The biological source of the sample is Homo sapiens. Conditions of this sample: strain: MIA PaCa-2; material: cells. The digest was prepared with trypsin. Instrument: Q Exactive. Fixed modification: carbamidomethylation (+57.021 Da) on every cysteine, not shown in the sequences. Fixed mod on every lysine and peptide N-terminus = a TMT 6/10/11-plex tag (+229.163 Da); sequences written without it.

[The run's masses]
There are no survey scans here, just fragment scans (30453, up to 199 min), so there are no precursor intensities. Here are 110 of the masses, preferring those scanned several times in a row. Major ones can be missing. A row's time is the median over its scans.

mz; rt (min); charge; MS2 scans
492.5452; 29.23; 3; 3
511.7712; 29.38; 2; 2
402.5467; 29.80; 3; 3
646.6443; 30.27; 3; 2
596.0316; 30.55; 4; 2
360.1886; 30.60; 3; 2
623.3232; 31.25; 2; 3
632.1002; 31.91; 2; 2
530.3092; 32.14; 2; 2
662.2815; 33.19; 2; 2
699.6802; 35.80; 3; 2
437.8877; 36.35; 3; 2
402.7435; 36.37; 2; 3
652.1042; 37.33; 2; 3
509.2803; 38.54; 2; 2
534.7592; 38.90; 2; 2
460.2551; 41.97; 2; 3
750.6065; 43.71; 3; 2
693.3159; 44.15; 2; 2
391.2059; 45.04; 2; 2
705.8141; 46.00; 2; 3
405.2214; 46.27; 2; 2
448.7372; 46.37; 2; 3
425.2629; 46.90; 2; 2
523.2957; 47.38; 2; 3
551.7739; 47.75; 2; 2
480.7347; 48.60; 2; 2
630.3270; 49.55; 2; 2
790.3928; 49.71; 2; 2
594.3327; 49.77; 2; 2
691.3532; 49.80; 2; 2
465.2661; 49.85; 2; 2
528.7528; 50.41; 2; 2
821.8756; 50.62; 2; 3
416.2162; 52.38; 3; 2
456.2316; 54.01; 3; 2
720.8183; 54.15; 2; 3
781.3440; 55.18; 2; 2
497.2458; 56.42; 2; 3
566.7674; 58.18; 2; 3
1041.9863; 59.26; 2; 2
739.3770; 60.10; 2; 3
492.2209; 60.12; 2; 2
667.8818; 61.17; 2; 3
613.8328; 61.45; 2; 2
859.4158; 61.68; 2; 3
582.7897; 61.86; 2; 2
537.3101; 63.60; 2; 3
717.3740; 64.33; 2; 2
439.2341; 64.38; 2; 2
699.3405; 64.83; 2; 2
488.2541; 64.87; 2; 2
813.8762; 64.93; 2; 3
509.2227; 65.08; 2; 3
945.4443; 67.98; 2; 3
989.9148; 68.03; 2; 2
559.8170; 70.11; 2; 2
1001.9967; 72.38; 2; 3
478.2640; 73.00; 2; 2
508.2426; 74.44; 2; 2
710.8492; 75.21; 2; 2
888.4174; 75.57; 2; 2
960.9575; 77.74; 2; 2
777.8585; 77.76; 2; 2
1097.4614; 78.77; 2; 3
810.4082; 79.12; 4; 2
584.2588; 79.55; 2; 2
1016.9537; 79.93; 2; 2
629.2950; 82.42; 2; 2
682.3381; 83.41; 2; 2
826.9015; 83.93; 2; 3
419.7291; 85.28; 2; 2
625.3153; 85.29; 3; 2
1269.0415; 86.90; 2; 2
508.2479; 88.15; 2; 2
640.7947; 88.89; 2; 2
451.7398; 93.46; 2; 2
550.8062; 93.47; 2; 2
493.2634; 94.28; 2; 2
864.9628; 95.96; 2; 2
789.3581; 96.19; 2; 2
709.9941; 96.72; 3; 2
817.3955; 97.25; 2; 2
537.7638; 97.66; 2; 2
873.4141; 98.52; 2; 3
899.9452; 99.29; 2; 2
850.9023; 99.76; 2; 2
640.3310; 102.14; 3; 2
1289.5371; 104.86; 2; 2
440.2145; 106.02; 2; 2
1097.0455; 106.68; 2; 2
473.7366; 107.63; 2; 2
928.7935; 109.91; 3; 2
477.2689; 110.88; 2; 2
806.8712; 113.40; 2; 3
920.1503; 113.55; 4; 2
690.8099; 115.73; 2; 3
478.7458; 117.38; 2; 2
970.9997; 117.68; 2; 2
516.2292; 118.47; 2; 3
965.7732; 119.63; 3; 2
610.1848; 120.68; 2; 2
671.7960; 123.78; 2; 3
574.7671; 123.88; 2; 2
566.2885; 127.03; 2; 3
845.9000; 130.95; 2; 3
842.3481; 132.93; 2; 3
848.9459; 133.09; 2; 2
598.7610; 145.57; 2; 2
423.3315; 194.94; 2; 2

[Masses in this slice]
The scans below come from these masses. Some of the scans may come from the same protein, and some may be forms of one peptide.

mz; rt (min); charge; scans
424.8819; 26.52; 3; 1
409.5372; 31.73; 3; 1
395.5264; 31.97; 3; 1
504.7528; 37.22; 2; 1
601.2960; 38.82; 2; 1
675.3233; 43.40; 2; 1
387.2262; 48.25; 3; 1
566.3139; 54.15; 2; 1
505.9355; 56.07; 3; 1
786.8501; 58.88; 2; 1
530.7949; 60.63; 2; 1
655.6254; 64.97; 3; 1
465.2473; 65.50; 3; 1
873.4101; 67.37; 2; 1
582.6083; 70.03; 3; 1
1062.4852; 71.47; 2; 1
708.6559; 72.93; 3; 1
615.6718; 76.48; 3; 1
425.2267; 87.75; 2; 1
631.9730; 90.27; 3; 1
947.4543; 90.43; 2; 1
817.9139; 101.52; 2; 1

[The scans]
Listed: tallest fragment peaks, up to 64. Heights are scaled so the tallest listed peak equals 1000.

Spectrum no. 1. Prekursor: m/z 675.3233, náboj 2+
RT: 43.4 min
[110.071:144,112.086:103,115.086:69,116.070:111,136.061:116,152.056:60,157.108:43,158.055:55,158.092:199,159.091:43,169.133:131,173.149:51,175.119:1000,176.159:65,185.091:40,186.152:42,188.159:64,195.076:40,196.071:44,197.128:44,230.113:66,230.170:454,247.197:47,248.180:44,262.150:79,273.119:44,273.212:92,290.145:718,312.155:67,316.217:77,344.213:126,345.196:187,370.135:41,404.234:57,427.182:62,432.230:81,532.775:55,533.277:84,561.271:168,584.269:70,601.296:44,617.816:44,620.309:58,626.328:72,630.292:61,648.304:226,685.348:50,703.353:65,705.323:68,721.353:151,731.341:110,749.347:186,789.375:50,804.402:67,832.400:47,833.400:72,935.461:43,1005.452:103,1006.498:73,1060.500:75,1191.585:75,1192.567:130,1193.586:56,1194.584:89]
Ions assigned: 175.119 -> y1, 290.145 -> y2, 601.296 -> y5, 789.375 -> y7, 1005.452 -> y9, 345.196 -> b1, 432.230 -> b2, 561.271 -> b3, 648.304 -> b4, 749.347 -> b5, 1060.500 -> b8, 157.108 -> y1-H2O, 158.092 -> y1-NH3, 273.119 -> y2-NH3, 584.269 -> y5-NH3, 630.292 -> b4-H2O, 731.341 -> b5-H2O, 404.234 -> a2, 533.277 -> a3, 620.309 -> a4, 721.353 -> a5, 169.133 -> internal PV-CO, 197.128 -> internal PV, 312.155 -> internal PVD, 427.182 -> internal PVDD, 112.086 -> immonium R-NH3, 230.170 -> whole tag
Shortlist:
- DSESTPVDDR [very high]

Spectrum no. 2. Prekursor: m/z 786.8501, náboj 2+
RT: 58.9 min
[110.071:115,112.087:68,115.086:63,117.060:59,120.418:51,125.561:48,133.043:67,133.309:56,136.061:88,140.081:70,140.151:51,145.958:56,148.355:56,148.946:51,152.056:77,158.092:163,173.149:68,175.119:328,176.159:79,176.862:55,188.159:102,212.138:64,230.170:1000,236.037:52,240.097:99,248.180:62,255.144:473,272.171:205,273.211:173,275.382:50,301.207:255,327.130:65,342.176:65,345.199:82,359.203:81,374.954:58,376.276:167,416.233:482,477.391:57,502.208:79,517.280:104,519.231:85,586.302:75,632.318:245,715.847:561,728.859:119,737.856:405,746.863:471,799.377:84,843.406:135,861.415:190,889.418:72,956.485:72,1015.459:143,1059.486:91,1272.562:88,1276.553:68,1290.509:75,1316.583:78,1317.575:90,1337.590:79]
Ions assigned: 175.119 -> y1, 272.171 -> y2, 359.203 -> y3, 519.231 -> y4, 632.318 -> y5, 889.418 -> y7, 301.207 -> b1, 416.233 -> b2, 517.280 -> b3, 158.092 -> y1-NH3, 255.144 -> y2-NH3, 342.176 -> y3-NH3, 502.208 -> y4-NH3, 1059.486 -> y9-H3PO4, 586.302 -> b4-H3PO4, 843.406 -> b6-H3PO4, 956.485 -> b7-H3PO4, 273.211 -> a1, 737.856 -> p-H3PO4++, 112.087 -> immonium R-NH3, 133.043 -> immonium C(cam), 230.170 -> whole tag
Shortlist:
- ADTS(+79.97)QEICSPR [very high]

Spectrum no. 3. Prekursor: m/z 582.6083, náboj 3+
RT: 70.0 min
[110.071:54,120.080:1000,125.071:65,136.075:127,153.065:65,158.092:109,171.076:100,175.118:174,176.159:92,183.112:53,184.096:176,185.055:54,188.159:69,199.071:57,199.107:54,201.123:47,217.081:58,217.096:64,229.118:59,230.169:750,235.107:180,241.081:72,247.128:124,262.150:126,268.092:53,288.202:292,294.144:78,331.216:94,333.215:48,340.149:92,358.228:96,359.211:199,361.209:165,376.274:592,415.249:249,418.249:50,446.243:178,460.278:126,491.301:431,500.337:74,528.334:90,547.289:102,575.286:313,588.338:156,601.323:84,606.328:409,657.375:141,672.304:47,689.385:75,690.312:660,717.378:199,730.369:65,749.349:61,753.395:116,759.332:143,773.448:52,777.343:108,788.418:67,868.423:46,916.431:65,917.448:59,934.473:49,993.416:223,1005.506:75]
Ions assigned: 376.274 -> y1, 491.301 -> y2, 606.328 -> y3, 753.395 -> y4, 868.423 -> y5, 359.211 -> b1, 446.243 -> b2, 575.286 -> b3, 690.312 -> b4, 777.343 -> b5, 993.416 -> b7, 672.304 -> b4-H2O, 759.332 -> b5-H2O, 331.216 -> a1, 418.249 -> a2, 547.289 -> a3, 749.349 -> a5, 199.071 -> internal SE-H2O, 217.081 -> internal SE, 120.080 -> immonium F, 230.169 -> whole tag
Shortlist:
- ESEDSTDFN(+0.98)DK [very high]

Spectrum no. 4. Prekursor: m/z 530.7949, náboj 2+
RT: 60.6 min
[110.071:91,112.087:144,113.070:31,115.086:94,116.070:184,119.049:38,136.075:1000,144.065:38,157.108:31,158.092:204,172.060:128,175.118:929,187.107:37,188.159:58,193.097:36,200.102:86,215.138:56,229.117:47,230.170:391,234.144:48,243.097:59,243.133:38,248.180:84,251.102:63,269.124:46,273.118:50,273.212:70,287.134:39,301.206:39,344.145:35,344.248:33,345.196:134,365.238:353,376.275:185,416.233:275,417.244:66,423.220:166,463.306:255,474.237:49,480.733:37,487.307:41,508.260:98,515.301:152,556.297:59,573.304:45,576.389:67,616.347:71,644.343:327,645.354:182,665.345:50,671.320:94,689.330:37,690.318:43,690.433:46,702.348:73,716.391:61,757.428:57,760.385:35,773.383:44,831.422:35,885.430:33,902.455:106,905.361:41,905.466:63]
Ions assigned: 175.118 -> y1, 417.244 -> y3, 645.354 -> y5, 760.385 -> y6, 301.206 -> b1, 416.233 -> b2, 515.301 -> b3, 644.343 -> b4, 757.428 -> b5, 157.108 -> y1-H2O, 158.092 -> y1-NH3, 287.134 -> y2-NH3, 273.212 -> a1, 487.307 -> a3, 616.347 -> a4, 344.145 -> internal DVE, 112.087 -> immonium R-NH3, 230.170 -> whole tag
Shortlist:
- ADVELER [very high]

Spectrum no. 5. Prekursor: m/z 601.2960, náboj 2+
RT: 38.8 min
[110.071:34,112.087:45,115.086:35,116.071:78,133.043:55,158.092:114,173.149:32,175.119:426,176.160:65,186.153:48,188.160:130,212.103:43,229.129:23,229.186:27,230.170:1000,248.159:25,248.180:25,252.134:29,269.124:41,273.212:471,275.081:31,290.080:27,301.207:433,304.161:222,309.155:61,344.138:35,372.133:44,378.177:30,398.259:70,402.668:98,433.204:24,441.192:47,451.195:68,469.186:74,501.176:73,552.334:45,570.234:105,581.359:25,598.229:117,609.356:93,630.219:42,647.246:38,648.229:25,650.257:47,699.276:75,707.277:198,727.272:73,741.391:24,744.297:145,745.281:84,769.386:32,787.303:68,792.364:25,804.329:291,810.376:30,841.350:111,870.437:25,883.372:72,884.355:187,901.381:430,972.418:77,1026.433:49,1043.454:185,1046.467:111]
Ions assigned: 175.119 -> y1, 304.161 -> y2, 433.204 -> y3, 650.257 -> y5, 707.277 -> y6, 804.329 -> y7, 402.668 -> y7++, 901.381 -> y8, 451.195 -> y8++, 301.207 -> b1, 398.259 -> b2, 552.334 -> b4, 609.356 -> b5, 769.386 -> b6, 158.092 -> y1-NH3, 787.303 -> y7-NH3, 883.372 -> y8-H2O, 884.355 -> y8-NH3, 273.212 -> a1, 581.359 -> a5, 741.391 -> a6, 212.103 -> internal PGG, 252.134 -> internal PPG, 275.081 -> internal GGC, 290.080 -> internal CE, 309.155 -> internal PPGG, 372.133 -> internal PGGC, 469.186 -> internal PPGGC, 501.176 -> internal PGGCE, 598.229 -> internal PPGGCE, 630.219 -> internal PGGCEE, 112.087 -> immonium R-NH3, 133.043 -> immonium C(cam), 230.170 -> whole tag
Shortlist:
- APPGGCEER [very high]

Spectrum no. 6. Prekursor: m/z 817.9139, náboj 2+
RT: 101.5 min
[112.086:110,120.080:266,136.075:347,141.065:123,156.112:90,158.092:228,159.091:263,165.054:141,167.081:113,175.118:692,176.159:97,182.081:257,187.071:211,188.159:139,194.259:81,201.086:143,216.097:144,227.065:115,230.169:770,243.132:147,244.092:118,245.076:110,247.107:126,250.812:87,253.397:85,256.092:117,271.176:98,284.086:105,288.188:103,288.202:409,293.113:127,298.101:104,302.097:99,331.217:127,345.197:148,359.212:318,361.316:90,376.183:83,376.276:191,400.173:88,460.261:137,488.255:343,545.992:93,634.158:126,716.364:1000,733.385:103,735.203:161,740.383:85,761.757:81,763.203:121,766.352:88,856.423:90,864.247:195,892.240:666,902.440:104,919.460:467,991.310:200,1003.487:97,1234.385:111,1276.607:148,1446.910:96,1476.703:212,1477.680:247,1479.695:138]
Ions assigned: 175.118 -> y1, 288.202 -> y2, 733.385 -> y6, 919.460 -> y7, 1276.607 -> y10, 359.212 -> b1, 488.255 -> b2, 716.364 -> b4, 902.440 -> b5, 1003.487 -> b6, 158.092 -> y1-NH3, 271.176 -> y2-NH3, 331.217 -> a1, 460.261 -> a2, 112.086 -> immonium R-NH3, 159.091 -> immonium W, 230.169 -> whole tag
Shortlist:
- EELDWTTNELR [low]
- EEIDWTTNELR [low]
Leucine and isoleucine cannot be told apart here.

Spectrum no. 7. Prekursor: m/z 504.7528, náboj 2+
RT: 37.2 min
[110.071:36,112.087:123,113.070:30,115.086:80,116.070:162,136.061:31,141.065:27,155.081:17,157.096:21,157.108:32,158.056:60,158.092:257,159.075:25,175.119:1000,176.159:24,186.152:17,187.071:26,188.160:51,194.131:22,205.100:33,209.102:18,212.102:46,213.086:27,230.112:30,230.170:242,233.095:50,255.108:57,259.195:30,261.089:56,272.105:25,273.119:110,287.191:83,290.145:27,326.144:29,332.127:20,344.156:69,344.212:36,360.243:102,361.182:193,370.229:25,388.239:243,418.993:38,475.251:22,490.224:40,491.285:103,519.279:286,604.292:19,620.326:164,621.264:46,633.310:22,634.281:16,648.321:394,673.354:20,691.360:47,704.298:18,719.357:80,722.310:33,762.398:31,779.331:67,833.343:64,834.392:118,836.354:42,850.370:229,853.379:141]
Ions assigned: 175.119 -> y1, 290.145 -> y2, 361.182 -> y3, 490.224 -> y4, 621.264 -> y5, 722.310 -> y6, 287.191 -> b1, 388.239 -> b2, 519.279 -> b3, 648.321 -> b4, 719.357 -> b5, 834.392 -> b6, 157.108 -> y1-H2O, 158.092 -> y1-NH3, 273.119 -> y2-NH3, 344.156 -> y3-NH3, 704.298 -> y6-H2O, 370.229 -> b2-H2O, 259.195 -> a1, 360.243 -> a2, 491.285 -> a3, 620.326 -> a4, 691.360 -> a5, 159.075 -> internal AD-CO, 187.071 -> internal AD, 205.100 -> internal TM-CO, 233.095 -> internal TM, 261.089 -> internal ME, 332.127 -> internal MEA, 112.087 -> immonium R-NH3, 230.170 -> whole tag
Shortlist:
- GTMEADR [very high]

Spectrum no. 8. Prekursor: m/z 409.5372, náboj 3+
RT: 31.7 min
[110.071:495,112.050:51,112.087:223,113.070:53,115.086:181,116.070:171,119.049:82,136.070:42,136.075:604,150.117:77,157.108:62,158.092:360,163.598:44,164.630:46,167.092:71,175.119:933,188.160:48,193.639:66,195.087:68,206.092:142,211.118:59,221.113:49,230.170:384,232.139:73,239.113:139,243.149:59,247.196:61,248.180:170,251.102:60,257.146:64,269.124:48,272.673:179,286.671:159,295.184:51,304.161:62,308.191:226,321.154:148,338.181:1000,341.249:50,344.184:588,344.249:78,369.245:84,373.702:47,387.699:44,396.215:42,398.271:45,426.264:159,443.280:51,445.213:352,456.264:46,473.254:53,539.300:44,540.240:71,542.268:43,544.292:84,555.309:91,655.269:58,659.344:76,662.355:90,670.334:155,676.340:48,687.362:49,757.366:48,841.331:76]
Ions assigned: 175.119 -> y1, 338.181 -> y2, 540.240 -> y4, 655.269 -> y5, 841.331 -> y7, 193.639 -> b1++, 286.671 -> b3++, 687.362 -> b4, 344.184 -> b4++, 387.699 -> b5++, 445.213 -> b6++, 157.108 -> y1-H2O, 158.092 -> y1-NH3, 321.154 -> y2-NH3, 426.264 -> b2-NH3, 555.309 -> b3-NH3, 670.334 -> b4-NH3, 757.366 -> b5-NH3, 112.087 -> immonium R-NH3, 136.075 -> immonium Y, 230.170 -> whole tag
Shortlist:
- RGEDSDYR [very high]

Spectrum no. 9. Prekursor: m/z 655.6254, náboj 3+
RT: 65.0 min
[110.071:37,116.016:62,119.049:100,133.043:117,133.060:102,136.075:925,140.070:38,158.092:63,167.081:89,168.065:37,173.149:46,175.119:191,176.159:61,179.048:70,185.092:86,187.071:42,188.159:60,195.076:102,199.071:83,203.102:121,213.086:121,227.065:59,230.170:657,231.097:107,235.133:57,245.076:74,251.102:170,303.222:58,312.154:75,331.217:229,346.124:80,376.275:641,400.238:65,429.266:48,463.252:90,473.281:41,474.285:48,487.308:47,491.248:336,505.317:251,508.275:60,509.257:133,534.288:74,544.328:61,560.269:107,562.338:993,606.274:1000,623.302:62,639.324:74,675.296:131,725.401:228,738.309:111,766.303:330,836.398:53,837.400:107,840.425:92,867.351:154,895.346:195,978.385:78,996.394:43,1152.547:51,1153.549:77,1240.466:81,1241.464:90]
Ions assigned: 376.275 -> y1, 505.317 -> y2, 562.338 -> y3, 725.401 -> y4, 840.425 -> y5, 331.217 -> b1, 491.248 -> b2, 606.274 -> b3, 766.303 -> b4, 895.346 -> b5, 996.394 -> b6, 1240.466 -> b8, 487.308 -> y2-H2O, 544.328 -> y3-H2O, 978.385 -> b6-H2O, 303.222 -> a1, 463.252 -> a2, 738.309 -> a4, 867.351 -> a5, 187.071 -> internal GE, 203.102 -> internal ET-CO, 213.086 -> internal ET-H2O, 227.065 -> internal ED-H2O, 231.097 -> internal ET, 245.076 -> internal ED, 346.124 -> internal TED, 133.043 -> immonium C(cam), 136.075 -> immonium Y, 230.170 -> whole tag, 1241.464 -> b8 M+1
Shortlist:
- TCN(+0.98)CETEDYGEK [very high]

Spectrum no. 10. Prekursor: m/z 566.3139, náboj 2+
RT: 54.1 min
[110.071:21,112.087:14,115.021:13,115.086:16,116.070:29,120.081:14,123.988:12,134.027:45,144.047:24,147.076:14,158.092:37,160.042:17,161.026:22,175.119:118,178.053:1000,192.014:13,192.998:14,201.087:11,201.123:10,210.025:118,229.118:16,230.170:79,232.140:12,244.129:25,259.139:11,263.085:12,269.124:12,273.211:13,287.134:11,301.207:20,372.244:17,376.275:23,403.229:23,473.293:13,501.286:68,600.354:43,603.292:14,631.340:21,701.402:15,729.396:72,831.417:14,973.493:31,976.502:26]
Ions assigned: 175.119 -> y1, 403.229 -> y3, 631.340 -> y5, 831.417 -> y7, 301.207 -> b1, 372.244 -> b2, 501.286 -> b3, 600.354 -> b4, 729.396 -> b5, 158.092 -> y1-NH3, 287.134 -> y2-NH3, 273.211 -> a1, 473.293 -> a3, 701.402 -> a5, 112.087 -> immonium R-NH3, 230.170 -> whole tag
Shortlist:
- AAEVEVER [very high]

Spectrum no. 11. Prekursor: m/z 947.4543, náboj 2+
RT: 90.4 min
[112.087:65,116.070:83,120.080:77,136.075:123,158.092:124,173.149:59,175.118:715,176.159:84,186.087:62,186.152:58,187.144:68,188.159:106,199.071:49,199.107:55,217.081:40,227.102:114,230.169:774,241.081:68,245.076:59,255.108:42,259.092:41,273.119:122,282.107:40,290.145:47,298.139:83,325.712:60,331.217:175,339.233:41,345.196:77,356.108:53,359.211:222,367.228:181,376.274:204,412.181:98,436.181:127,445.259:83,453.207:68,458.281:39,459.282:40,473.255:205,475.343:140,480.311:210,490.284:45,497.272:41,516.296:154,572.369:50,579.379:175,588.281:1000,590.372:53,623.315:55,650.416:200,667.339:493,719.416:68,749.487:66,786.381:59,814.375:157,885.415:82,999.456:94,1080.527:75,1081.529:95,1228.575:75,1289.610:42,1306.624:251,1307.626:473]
Ions assigned: 175.118 -> y1, 290.145 -> y2, 453.207 -> y3, 667.339 -> y5, 1080.527 -> y9, 1306.624 -> y11, 359.211 -> b1, 473.255 -> b2, 588.281 -> b3, 814.375 -> b5, 885.415 -> b6, 999.456 -> b7, 158.092 -> y1-NH3, 273.119 -> y2-NH3, 436.181 -> y3-NH3, 331.217 -> a1, 445.259 -> a2, 786.381 -> a5, 186.087 -> internal AN, 199.071 -> internal DT-H2O, 199.107 -> internal PE-CO, 217.081 -> internal DT, 227.102 -> internal PE, 298.139 -> internal PEA, 412.181 -> internal PEAN, 112.087 -> immonium R-NH3, 136.075 -> immonium Y, 230.169 -> whole tag, 1081.529 -> y9 M+1
Shortlist:
- ENDPEANIDTIYDR [very high]

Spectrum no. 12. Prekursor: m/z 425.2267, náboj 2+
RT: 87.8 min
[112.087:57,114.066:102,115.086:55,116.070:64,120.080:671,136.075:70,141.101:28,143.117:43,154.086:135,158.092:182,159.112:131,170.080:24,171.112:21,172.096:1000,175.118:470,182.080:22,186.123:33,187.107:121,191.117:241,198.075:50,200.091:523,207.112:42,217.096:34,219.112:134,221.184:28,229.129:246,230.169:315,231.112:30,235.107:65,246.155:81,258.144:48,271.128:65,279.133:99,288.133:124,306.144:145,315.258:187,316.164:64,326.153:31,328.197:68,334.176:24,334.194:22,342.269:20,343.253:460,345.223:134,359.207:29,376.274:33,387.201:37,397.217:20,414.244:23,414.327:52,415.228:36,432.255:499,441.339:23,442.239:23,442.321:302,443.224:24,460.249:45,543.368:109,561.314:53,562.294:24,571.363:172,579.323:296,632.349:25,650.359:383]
Ions assigned: -
Shortlist: no confident match

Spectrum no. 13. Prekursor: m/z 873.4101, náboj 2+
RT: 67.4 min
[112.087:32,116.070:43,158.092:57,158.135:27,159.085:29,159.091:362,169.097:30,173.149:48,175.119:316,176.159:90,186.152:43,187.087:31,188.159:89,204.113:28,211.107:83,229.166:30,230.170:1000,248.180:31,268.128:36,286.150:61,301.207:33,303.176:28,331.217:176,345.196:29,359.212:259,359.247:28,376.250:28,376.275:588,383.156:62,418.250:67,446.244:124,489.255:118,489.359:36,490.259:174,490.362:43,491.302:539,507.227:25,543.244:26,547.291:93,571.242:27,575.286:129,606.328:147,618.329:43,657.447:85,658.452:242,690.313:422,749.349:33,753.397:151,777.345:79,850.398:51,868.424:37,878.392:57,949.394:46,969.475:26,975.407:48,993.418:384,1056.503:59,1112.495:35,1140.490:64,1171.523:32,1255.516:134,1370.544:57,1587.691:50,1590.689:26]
The same neutral mass as scan 3, in a different charge state, but 3 min earlier. Shared peaks include that scan's b4, b5, b7, y1, y2, y3, y4 and y5.
Ions assigned: 376.275 -> y1, 491.302 -> y2, 606.328 -> y3, 753.397 -> y4, 868.424 -> y5, 969.475 -> y6, 1056.503 -> y7, 1171.523 -> y8, 359.212 -> b1, 446.244 -> b2, 575.286 -> b3, 690.313 -> b4, 777.345 -> b5, 878.392 -> b6, 993.418 -> b7, 1140.490 -> b8, 1255.516 -> b9, 1370.544 -> b10, 359.247 -> y1-NH3, 975.407 -> b7-H2O, 331.217 -> a1, 418.250 -> a2, 547.291 -> a3, 749.349 -> a5, 850.398 -> a6, 1112.495 -> a8, 230.170 -> whole tag
Shortlist:
- ESEDSTDFN(+0.98)DK [very high]

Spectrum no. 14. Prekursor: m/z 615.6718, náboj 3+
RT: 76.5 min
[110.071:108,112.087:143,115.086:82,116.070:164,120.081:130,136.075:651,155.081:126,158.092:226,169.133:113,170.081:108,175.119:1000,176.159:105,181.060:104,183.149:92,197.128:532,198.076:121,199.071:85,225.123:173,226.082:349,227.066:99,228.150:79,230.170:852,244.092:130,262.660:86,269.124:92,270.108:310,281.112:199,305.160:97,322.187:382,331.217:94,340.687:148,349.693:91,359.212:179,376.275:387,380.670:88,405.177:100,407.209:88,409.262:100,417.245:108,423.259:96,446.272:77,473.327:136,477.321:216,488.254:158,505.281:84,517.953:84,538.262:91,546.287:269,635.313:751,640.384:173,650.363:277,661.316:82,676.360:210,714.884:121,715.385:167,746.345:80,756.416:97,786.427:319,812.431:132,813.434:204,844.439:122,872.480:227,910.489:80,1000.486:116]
Ions assigned: 175.119 -> y1, 417.245 -> y3, 546.287 -> y4, 661.316 -> y5, 1000.486 -> y8, 359.212 -> b1, 488.254 -> b2, 423.259 -> b3++, 650.363 -> b7++, 714.884 -> b8++, 158.092 -> y1-NH3, 331.217 -> a1, 112.087 -> immonium R-NH3, 230.170 -> whole tag, 715.385 -> b8++ M+1
Shortlist:
- EEKPIEDEIER [very high]

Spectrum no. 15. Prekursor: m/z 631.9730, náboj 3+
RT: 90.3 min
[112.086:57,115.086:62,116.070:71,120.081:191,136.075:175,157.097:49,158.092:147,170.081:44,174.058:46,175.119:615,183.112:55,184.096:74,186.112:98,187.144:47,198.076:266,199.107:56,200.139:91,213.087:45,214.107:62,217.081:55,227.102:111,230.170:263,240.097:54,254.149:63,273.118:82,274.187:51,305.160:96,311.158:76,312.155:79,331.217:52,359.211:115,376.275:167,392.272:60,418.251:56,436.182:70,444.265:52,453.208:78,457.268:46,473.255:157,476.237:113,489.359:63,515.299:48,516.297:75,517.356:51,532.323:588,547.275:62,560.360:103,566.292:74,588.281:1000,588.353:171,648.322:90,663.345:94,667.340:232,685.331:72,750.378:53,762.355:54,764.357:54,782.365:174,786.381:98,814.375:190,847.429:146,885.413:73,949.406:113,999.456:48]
Same neutral mass as scan 11, at another charge and at about the same time. Recurring here: that scan's b2, b3, b5, b6, b7, y1, y3 and y5.
Ions assigned: 175.119 -> y1, 453.208 -> y3, 566.292 -> y4, 667.340 -> y5, 782.365 -> y6, 359.211 -> b1, 473.255 -> b2, 588.281 -> b3, 685.331 -> b4, 814.375 -> b5, 885.413 -> b6, 999.456 -> b7, 158.092 -> y1-NH3, 273.118 -> y2-NH3, 436.182 -> y3-NH3, 764.357 -> y6-H2O, 331.217 -> a1, 786.381 -> a5, 199.107 -> internal PE-CO, 213.087 -> internal DP, 217.081 -> internal DT, 227.102 -> internal PE, 112.086 -> immonium R-NH3, 136.075 -> immonium Y, 230.170 -> whole tag
Shortlist:
- ENDPEANIDTIYDR [very high]

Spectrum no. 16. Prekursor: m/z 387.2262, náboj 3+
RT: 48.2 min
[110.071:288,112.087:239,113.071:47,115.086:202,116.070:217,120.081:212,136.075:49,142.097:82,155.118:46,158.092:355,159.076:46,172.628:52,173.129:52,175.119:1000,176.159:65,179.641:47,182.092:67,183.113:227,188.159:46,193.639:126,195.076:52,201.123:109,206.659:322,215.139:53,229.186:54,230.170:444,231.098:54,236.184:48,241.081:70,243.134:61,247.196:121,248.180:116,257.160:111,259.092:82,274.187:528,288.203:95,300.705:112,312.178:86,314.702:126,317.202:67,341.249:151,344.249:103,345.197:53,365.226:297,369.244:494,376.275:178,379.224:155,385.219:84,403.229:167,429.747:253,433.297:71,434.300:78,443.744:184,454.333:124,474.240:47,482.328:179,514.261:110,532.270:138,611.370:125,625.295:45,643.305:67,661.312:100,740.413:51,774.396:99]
Ions assigned: 175.119 -> y1, 274.187 -> y2, 403.229 -> y3, 532.270 -> y4, 661.312 -> y5, 774.396 -> y6, 193.639 -> b1++, 314.702 -> b3++, 379.224 -> b4++, 443.744 -> b5++, 158.092 -> y1-NH3, 257.160 -> y2-NH3, 385.219 -> y3-H2O, 514.261 -> y4-H2O, 643.305 -> y5-H2O, 482.328 -> b2-NH3, 611.370 -> b3-NH3, 740.413 -> b4-NH3, 112.087 -> immonium R-NH3, 230.170 -> whole tag
Shortlist:
- RLEEEVR [very high]

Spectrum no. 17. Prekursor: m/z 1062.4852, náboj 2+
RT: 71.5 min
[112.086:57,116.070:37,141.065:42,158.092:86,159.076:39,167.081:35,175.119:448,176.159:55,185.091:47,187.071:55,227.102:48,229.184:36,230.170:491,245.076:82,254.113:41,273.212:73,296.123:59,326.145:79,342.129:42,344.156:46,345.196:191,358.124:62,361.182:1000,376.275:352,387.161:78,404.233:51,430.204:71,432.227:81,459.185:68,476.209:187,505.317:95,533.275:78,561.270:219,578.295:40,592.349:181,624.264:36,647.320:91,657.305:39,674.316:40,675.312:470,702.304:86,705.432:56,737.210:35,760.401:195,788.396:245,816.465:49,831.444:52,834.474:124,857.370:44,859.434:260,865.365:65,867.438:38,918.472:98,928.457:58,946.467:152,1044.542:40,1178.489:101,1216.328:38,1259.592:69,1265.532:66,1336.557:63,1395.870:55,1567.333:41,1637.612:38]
Ions assigned: 175.119 -> y1, 361.182 -> y3, 476.209 -> y4, 702.304 -> y6, 865.365 -> y7, 1178.489 -> y10, 1265.532 -> y11, 1336.557 -> y12, 345.196 -> b1, 432.227 -> b2, 561.270 -> b3, 675.312 -> b4, 788.396 -> b5, 859.434 -> b6, 946.467 -> b7, 1259.592 -> b10, 158.092 -> y1-NH3, 344.156 -> y3-NH3, 459.185 -> y4-NH3, 624.264 -> y11-H2O++, 657.305 -> b4-H2O, 928.457 -> b7-H2O, 404.233 -> a2, 533.275 -> a3, 647.320 -> a4, 760.401 -> a5, 831.444 -> a6, 918.472 -> a7, 141.065 -> internal AS-H2O, 159.076 -> internal AS, 167.081 -> internal SP-H2O, 185.091 -> internal SP, 187.071 -> internal GE, 227.102 -> internal PE, 245.076 -> internal EN(+0.98), 342.129 -> internal PEN(+0.98), 112.086 -> immonium R-NH3, 230.170 -> whole tag
Shortlist:
- DSENLASPSEYPEN(+0.98)GER [very high]

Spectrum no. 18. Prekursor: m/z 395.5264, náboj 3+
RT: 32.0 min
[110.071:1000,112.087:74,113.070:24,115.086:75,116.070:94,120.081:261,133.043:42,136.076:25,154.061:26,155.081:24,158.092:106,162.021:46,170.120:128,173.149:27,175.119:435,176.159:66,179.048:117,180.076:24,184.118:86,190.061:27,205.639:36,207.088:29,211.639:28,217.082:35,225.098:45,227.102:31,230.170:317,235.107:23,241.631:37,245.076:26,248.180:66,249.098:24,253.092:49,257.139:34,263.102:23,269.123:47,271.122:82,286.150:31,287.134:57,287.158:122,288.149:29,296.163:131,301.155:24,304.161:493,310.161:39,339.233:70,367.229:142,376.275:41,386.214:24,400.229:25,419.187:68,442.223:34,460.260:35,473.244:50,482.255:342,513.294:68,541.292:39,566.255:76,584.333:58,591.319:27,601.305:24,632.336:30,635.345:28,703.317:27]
Ions assigned: 175.119 -> y1, 304.161 -> y2, 419.187 -> y3, 566.255 -> y4, 703.317 -> y5, 235.107 -> y5+++, 367.229 -> b1, 184.118 -> b1++, 482.255 -> b2, 241.631 -> b2++, 310.161 -> b3++, 158.092 -> y1-NH3, 286.150 -> y2-H2O, 287.134 -> y2-NH3, 601.305 -> b3-H2O, 301.155 -> b3-H2O++, 339.233 -> a1, 591.319 -> a3, 217.082 -> internal DE-CO, 225.098 -> internal DH-CO, 245.076 -> internal DE, 253.092 -> internal DH, 263.102 -> internal FD, 110.071 -> immonium H, 112.087 -> immonium R-NH3, 120.081 -> immonium F, 230.170 -> whole tag
Shortlist:
- HDHFDER [very high]

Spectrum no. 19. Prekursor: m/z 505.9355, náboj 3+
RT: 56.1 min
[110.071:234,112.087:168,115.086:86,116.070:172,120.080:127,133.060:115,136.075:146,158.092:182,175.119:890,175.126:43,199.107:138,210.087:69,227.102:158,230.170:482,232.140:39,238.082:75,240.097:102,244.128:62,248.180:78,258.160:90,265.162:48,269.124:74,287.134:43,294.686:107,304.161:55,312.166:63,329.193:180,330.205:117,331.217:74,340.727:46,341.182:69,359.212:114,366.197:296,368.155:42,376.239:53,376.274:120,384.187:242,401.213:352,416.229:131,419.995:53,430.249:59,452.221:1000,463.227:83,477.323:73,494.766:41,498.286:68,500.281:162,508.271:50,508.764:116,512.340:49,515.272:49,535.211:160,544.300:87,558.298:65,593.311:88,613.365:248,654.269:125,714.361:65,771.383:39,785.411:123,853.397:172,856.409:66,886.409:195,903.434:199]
Ions assigned: 175.119 -> y1, 304.161 -> y2, 401.213 -> y3, 500.281 -> y4, 613.365 -> y5, 785.411 -> y7, 359.212 -> b1, 258.160 -> b2++, 366.197 -> b4++, 903.434 -> b6, 452.221 -> b6++, 508.764 -> b7++, 558.298 -> b8++, 158.092 -> y1-NH3, 287.134 -> y2-NH3, 384.187 -> y3-NH3, 498.286 -> b2-NH3, 714.361 -> b4-NH3, 771.383 -> b5-NH3, 886.409 -> b6-NH3, 331.217 -> a1, 199.107 -> internal PE-CO, 227.102 -> internal PE, 112.087 -> immonium R-NH3, 230.170 -> whole tag
Shortlist:
- ERTN(+0.98)GDIVPER [high]

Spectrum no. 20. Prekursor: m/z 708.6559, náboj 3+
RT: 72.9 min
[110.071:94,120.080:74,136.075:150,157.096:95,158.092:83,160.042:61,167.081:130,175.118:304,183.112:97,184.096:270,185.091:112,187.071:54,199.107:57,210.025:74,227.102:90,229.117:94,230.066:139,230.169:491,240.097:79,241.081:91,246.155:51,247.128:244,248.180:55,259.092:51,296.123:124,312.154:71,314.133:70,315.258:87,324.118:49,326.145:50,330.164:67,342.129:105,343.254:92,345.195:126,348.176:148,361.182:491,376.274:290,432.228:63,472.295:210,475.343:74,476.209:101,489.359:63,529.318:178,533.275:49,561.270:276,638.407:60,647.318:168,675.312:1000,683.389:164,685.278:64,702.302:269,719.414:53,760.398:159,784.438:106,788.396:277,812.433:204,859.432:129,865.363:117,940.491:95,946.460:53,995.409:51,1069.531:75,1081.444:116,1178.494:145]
Same neutral mass as scan 17, at another charge. Shared peaks include scan 17's b6, b7, y1, y3, y4, y6, y7 and y10.
Ions assigned: 175.118 -> y1, 361.182 -> y3, 476.209 -> y4, 702.302 -> y6, 865.363 -> y7, 1081.444 -> y9, 1178.494 -> y10, 345.195 -> b1, 432.228 -> b2, 561.270 -> b3, 675.312 -> b4, 788.396 -> b5, 859.432 -> b6, 946.460 -> b7, 158.092 -> y1-NH3, 685.278 -> y6-NH3, 533.275 -> a3, 647.318 -> a4, 760.398 -> a5, 157.096 -> internal SP-CO, 167.081 -> internal SP-H2O, 185.091 -> internal SP, 187.071 -> internal GE, 199.107 -> internal PE-CO, 227.102 -> internal PE, 296.123 -> internal PSE-H2O, 314.133 -> internal PSE, 324.118 -> internal PEN(+0.98)-H2O, 342.129 -> internal PEN(+0.98), 136.075 -> immonium Y, 230.169 -> whole tag
Shortlist:
- DSENLASPSEYPEN(+0.98)GER [very high]

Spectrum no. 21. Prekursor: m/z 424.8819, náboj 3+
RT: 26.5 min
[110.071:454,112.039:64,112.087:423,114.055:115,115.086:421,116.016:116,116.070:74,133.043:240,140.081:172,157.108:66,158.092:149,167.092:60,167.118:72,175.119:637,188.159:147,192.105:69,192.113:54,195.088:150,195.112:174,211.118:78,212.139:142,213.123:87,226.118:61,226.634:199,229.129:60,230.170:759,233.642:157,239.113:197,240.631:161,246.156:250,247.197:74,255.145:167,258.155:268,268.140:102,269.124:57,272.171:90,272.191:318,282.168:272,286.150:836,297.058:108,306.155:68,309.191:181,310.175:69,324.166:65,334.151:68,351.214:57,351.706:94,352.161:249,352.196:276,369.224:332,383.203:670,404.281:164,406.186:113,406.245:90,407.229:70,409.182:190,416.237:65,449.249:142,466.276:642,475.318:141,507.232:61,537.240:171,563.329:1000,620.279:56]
Ions assigned: -
Shortlist: unassigned

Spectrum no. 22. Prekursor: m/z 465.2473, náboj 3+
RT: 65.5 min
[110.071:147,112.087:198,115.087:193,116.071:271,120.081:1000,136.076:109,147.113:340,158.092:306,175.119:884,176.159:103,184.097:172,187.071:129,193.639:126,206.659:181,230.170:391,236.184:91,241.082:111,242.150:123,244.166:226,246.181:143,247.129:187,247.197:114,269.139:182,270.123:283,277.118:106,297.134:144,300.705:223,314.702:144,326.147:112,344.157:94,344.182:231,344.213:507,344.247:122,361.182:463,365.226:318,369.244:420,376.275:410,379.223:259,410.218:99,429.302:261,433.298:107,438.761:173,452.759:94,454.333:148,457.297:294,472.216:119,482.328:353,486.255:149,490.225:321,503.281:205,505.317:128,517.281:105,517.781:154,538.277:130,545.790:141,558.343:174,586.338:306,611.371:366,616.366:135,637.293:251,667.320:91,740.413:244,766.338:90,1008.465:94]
Ions assigned: 175.119 -> y1, 361.182 -> y3, 490.225 -> y4, 637.293 -> y5, 766.338 -> y6, 1008.465 -> y8, 193.639 -> b1++, 314.702 -> b3++, 379.223 -> b4++, 452.759 -> b5++, 517.281 -> b6++, 545.790 -> b7++, 158.092 -> y1-NH3, 344.157 -> y3-NH3, 472.216 -> y4-H2O, 482.328 -> b2-NH3, 611.371 -> b3-NH3, 740.413 -> b4-NH3, 112.087 -> immonium R-NH3, 120.081 -> immonium F, 230.170 -> whole tag
Shortlist:
- RLEEFEGER [very high]

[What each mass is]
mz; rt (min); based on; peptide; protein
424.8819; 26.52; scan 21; no label; -
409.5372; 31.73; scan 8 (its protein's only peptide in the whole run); RGEDSDYR; CEP290 (rests on one peptide)
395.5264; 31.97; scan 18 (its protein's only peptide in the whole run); HDHFDER; LMTK2 (rests on one peptide)
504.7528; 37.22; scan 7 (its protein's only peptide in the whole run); GTMEADR; NEK9 (rests on one peptide)
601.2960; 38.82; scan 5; APPGGCEER; EXOSC6
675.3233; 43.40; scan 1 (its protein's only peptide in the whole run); DSESTPVDDR; DDX20 (rests on one peptide)
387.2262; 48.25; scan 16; RLEEEVR; CCHCR1
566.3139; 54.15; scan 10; AAEVEVER; CCHCR1
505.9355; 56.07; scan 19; ERTN(+0.98)GDIVPER; REXO4
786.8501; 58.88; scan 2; ADTS(+79.97)QEICSPR; NUP98
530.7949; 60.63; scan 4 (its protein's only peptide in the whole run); ADVELER; RICTOR (rests on one peptide)
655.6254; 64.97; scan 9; TCN(+0.98)CETEDYGEK; HNRNPU
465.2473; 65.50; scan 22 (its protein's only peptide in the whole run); RLEEFEGER; GOLGA3 (rests on one peptide)
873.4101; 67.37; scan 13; ESEDSTDFN(+0.98)DK; MRPS2
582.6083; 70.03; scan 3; ESEDSTDFN(+0.98)DK; MRPS2
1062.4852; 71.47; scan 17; DSENLASPSEYPEN(+0.98)GER; NUP98
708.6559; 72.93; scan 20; DSENLASPSEYPEN(+0.98)GER; NUP98
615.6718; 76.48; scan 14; EEKPIEDEIER; ARID4B
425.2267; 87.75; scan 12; no label; -
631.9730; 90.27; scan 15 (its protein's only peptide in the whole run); ENDPEANIDTIYDR; ZNF638 (rests on one peptide)
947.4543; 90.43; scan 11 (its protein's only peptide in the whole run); ENDPEANIDTIYDR; ZNF638 (rests on one peptide)
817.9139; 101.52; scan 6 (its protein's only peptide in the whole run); EELDWTTNELR (I or L uncertain); STX10 (or a close relative) (rests on one peptide)

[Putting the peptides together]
- Scans 2, 17 and 20: 2 peptides of Nuclear pore complex protein Nup98-Nup96 (NUP98, P52948). These scans cover residues 617-633 and 1020-1030 of its 1817 residues.
- Scans 10 and 16: 2 peptides of Coiled-coil alpha-helical rod protein 1 (CCHCR1, Q8TD31). These scans cover residues 103-109 and 391-398 of its 782 residues.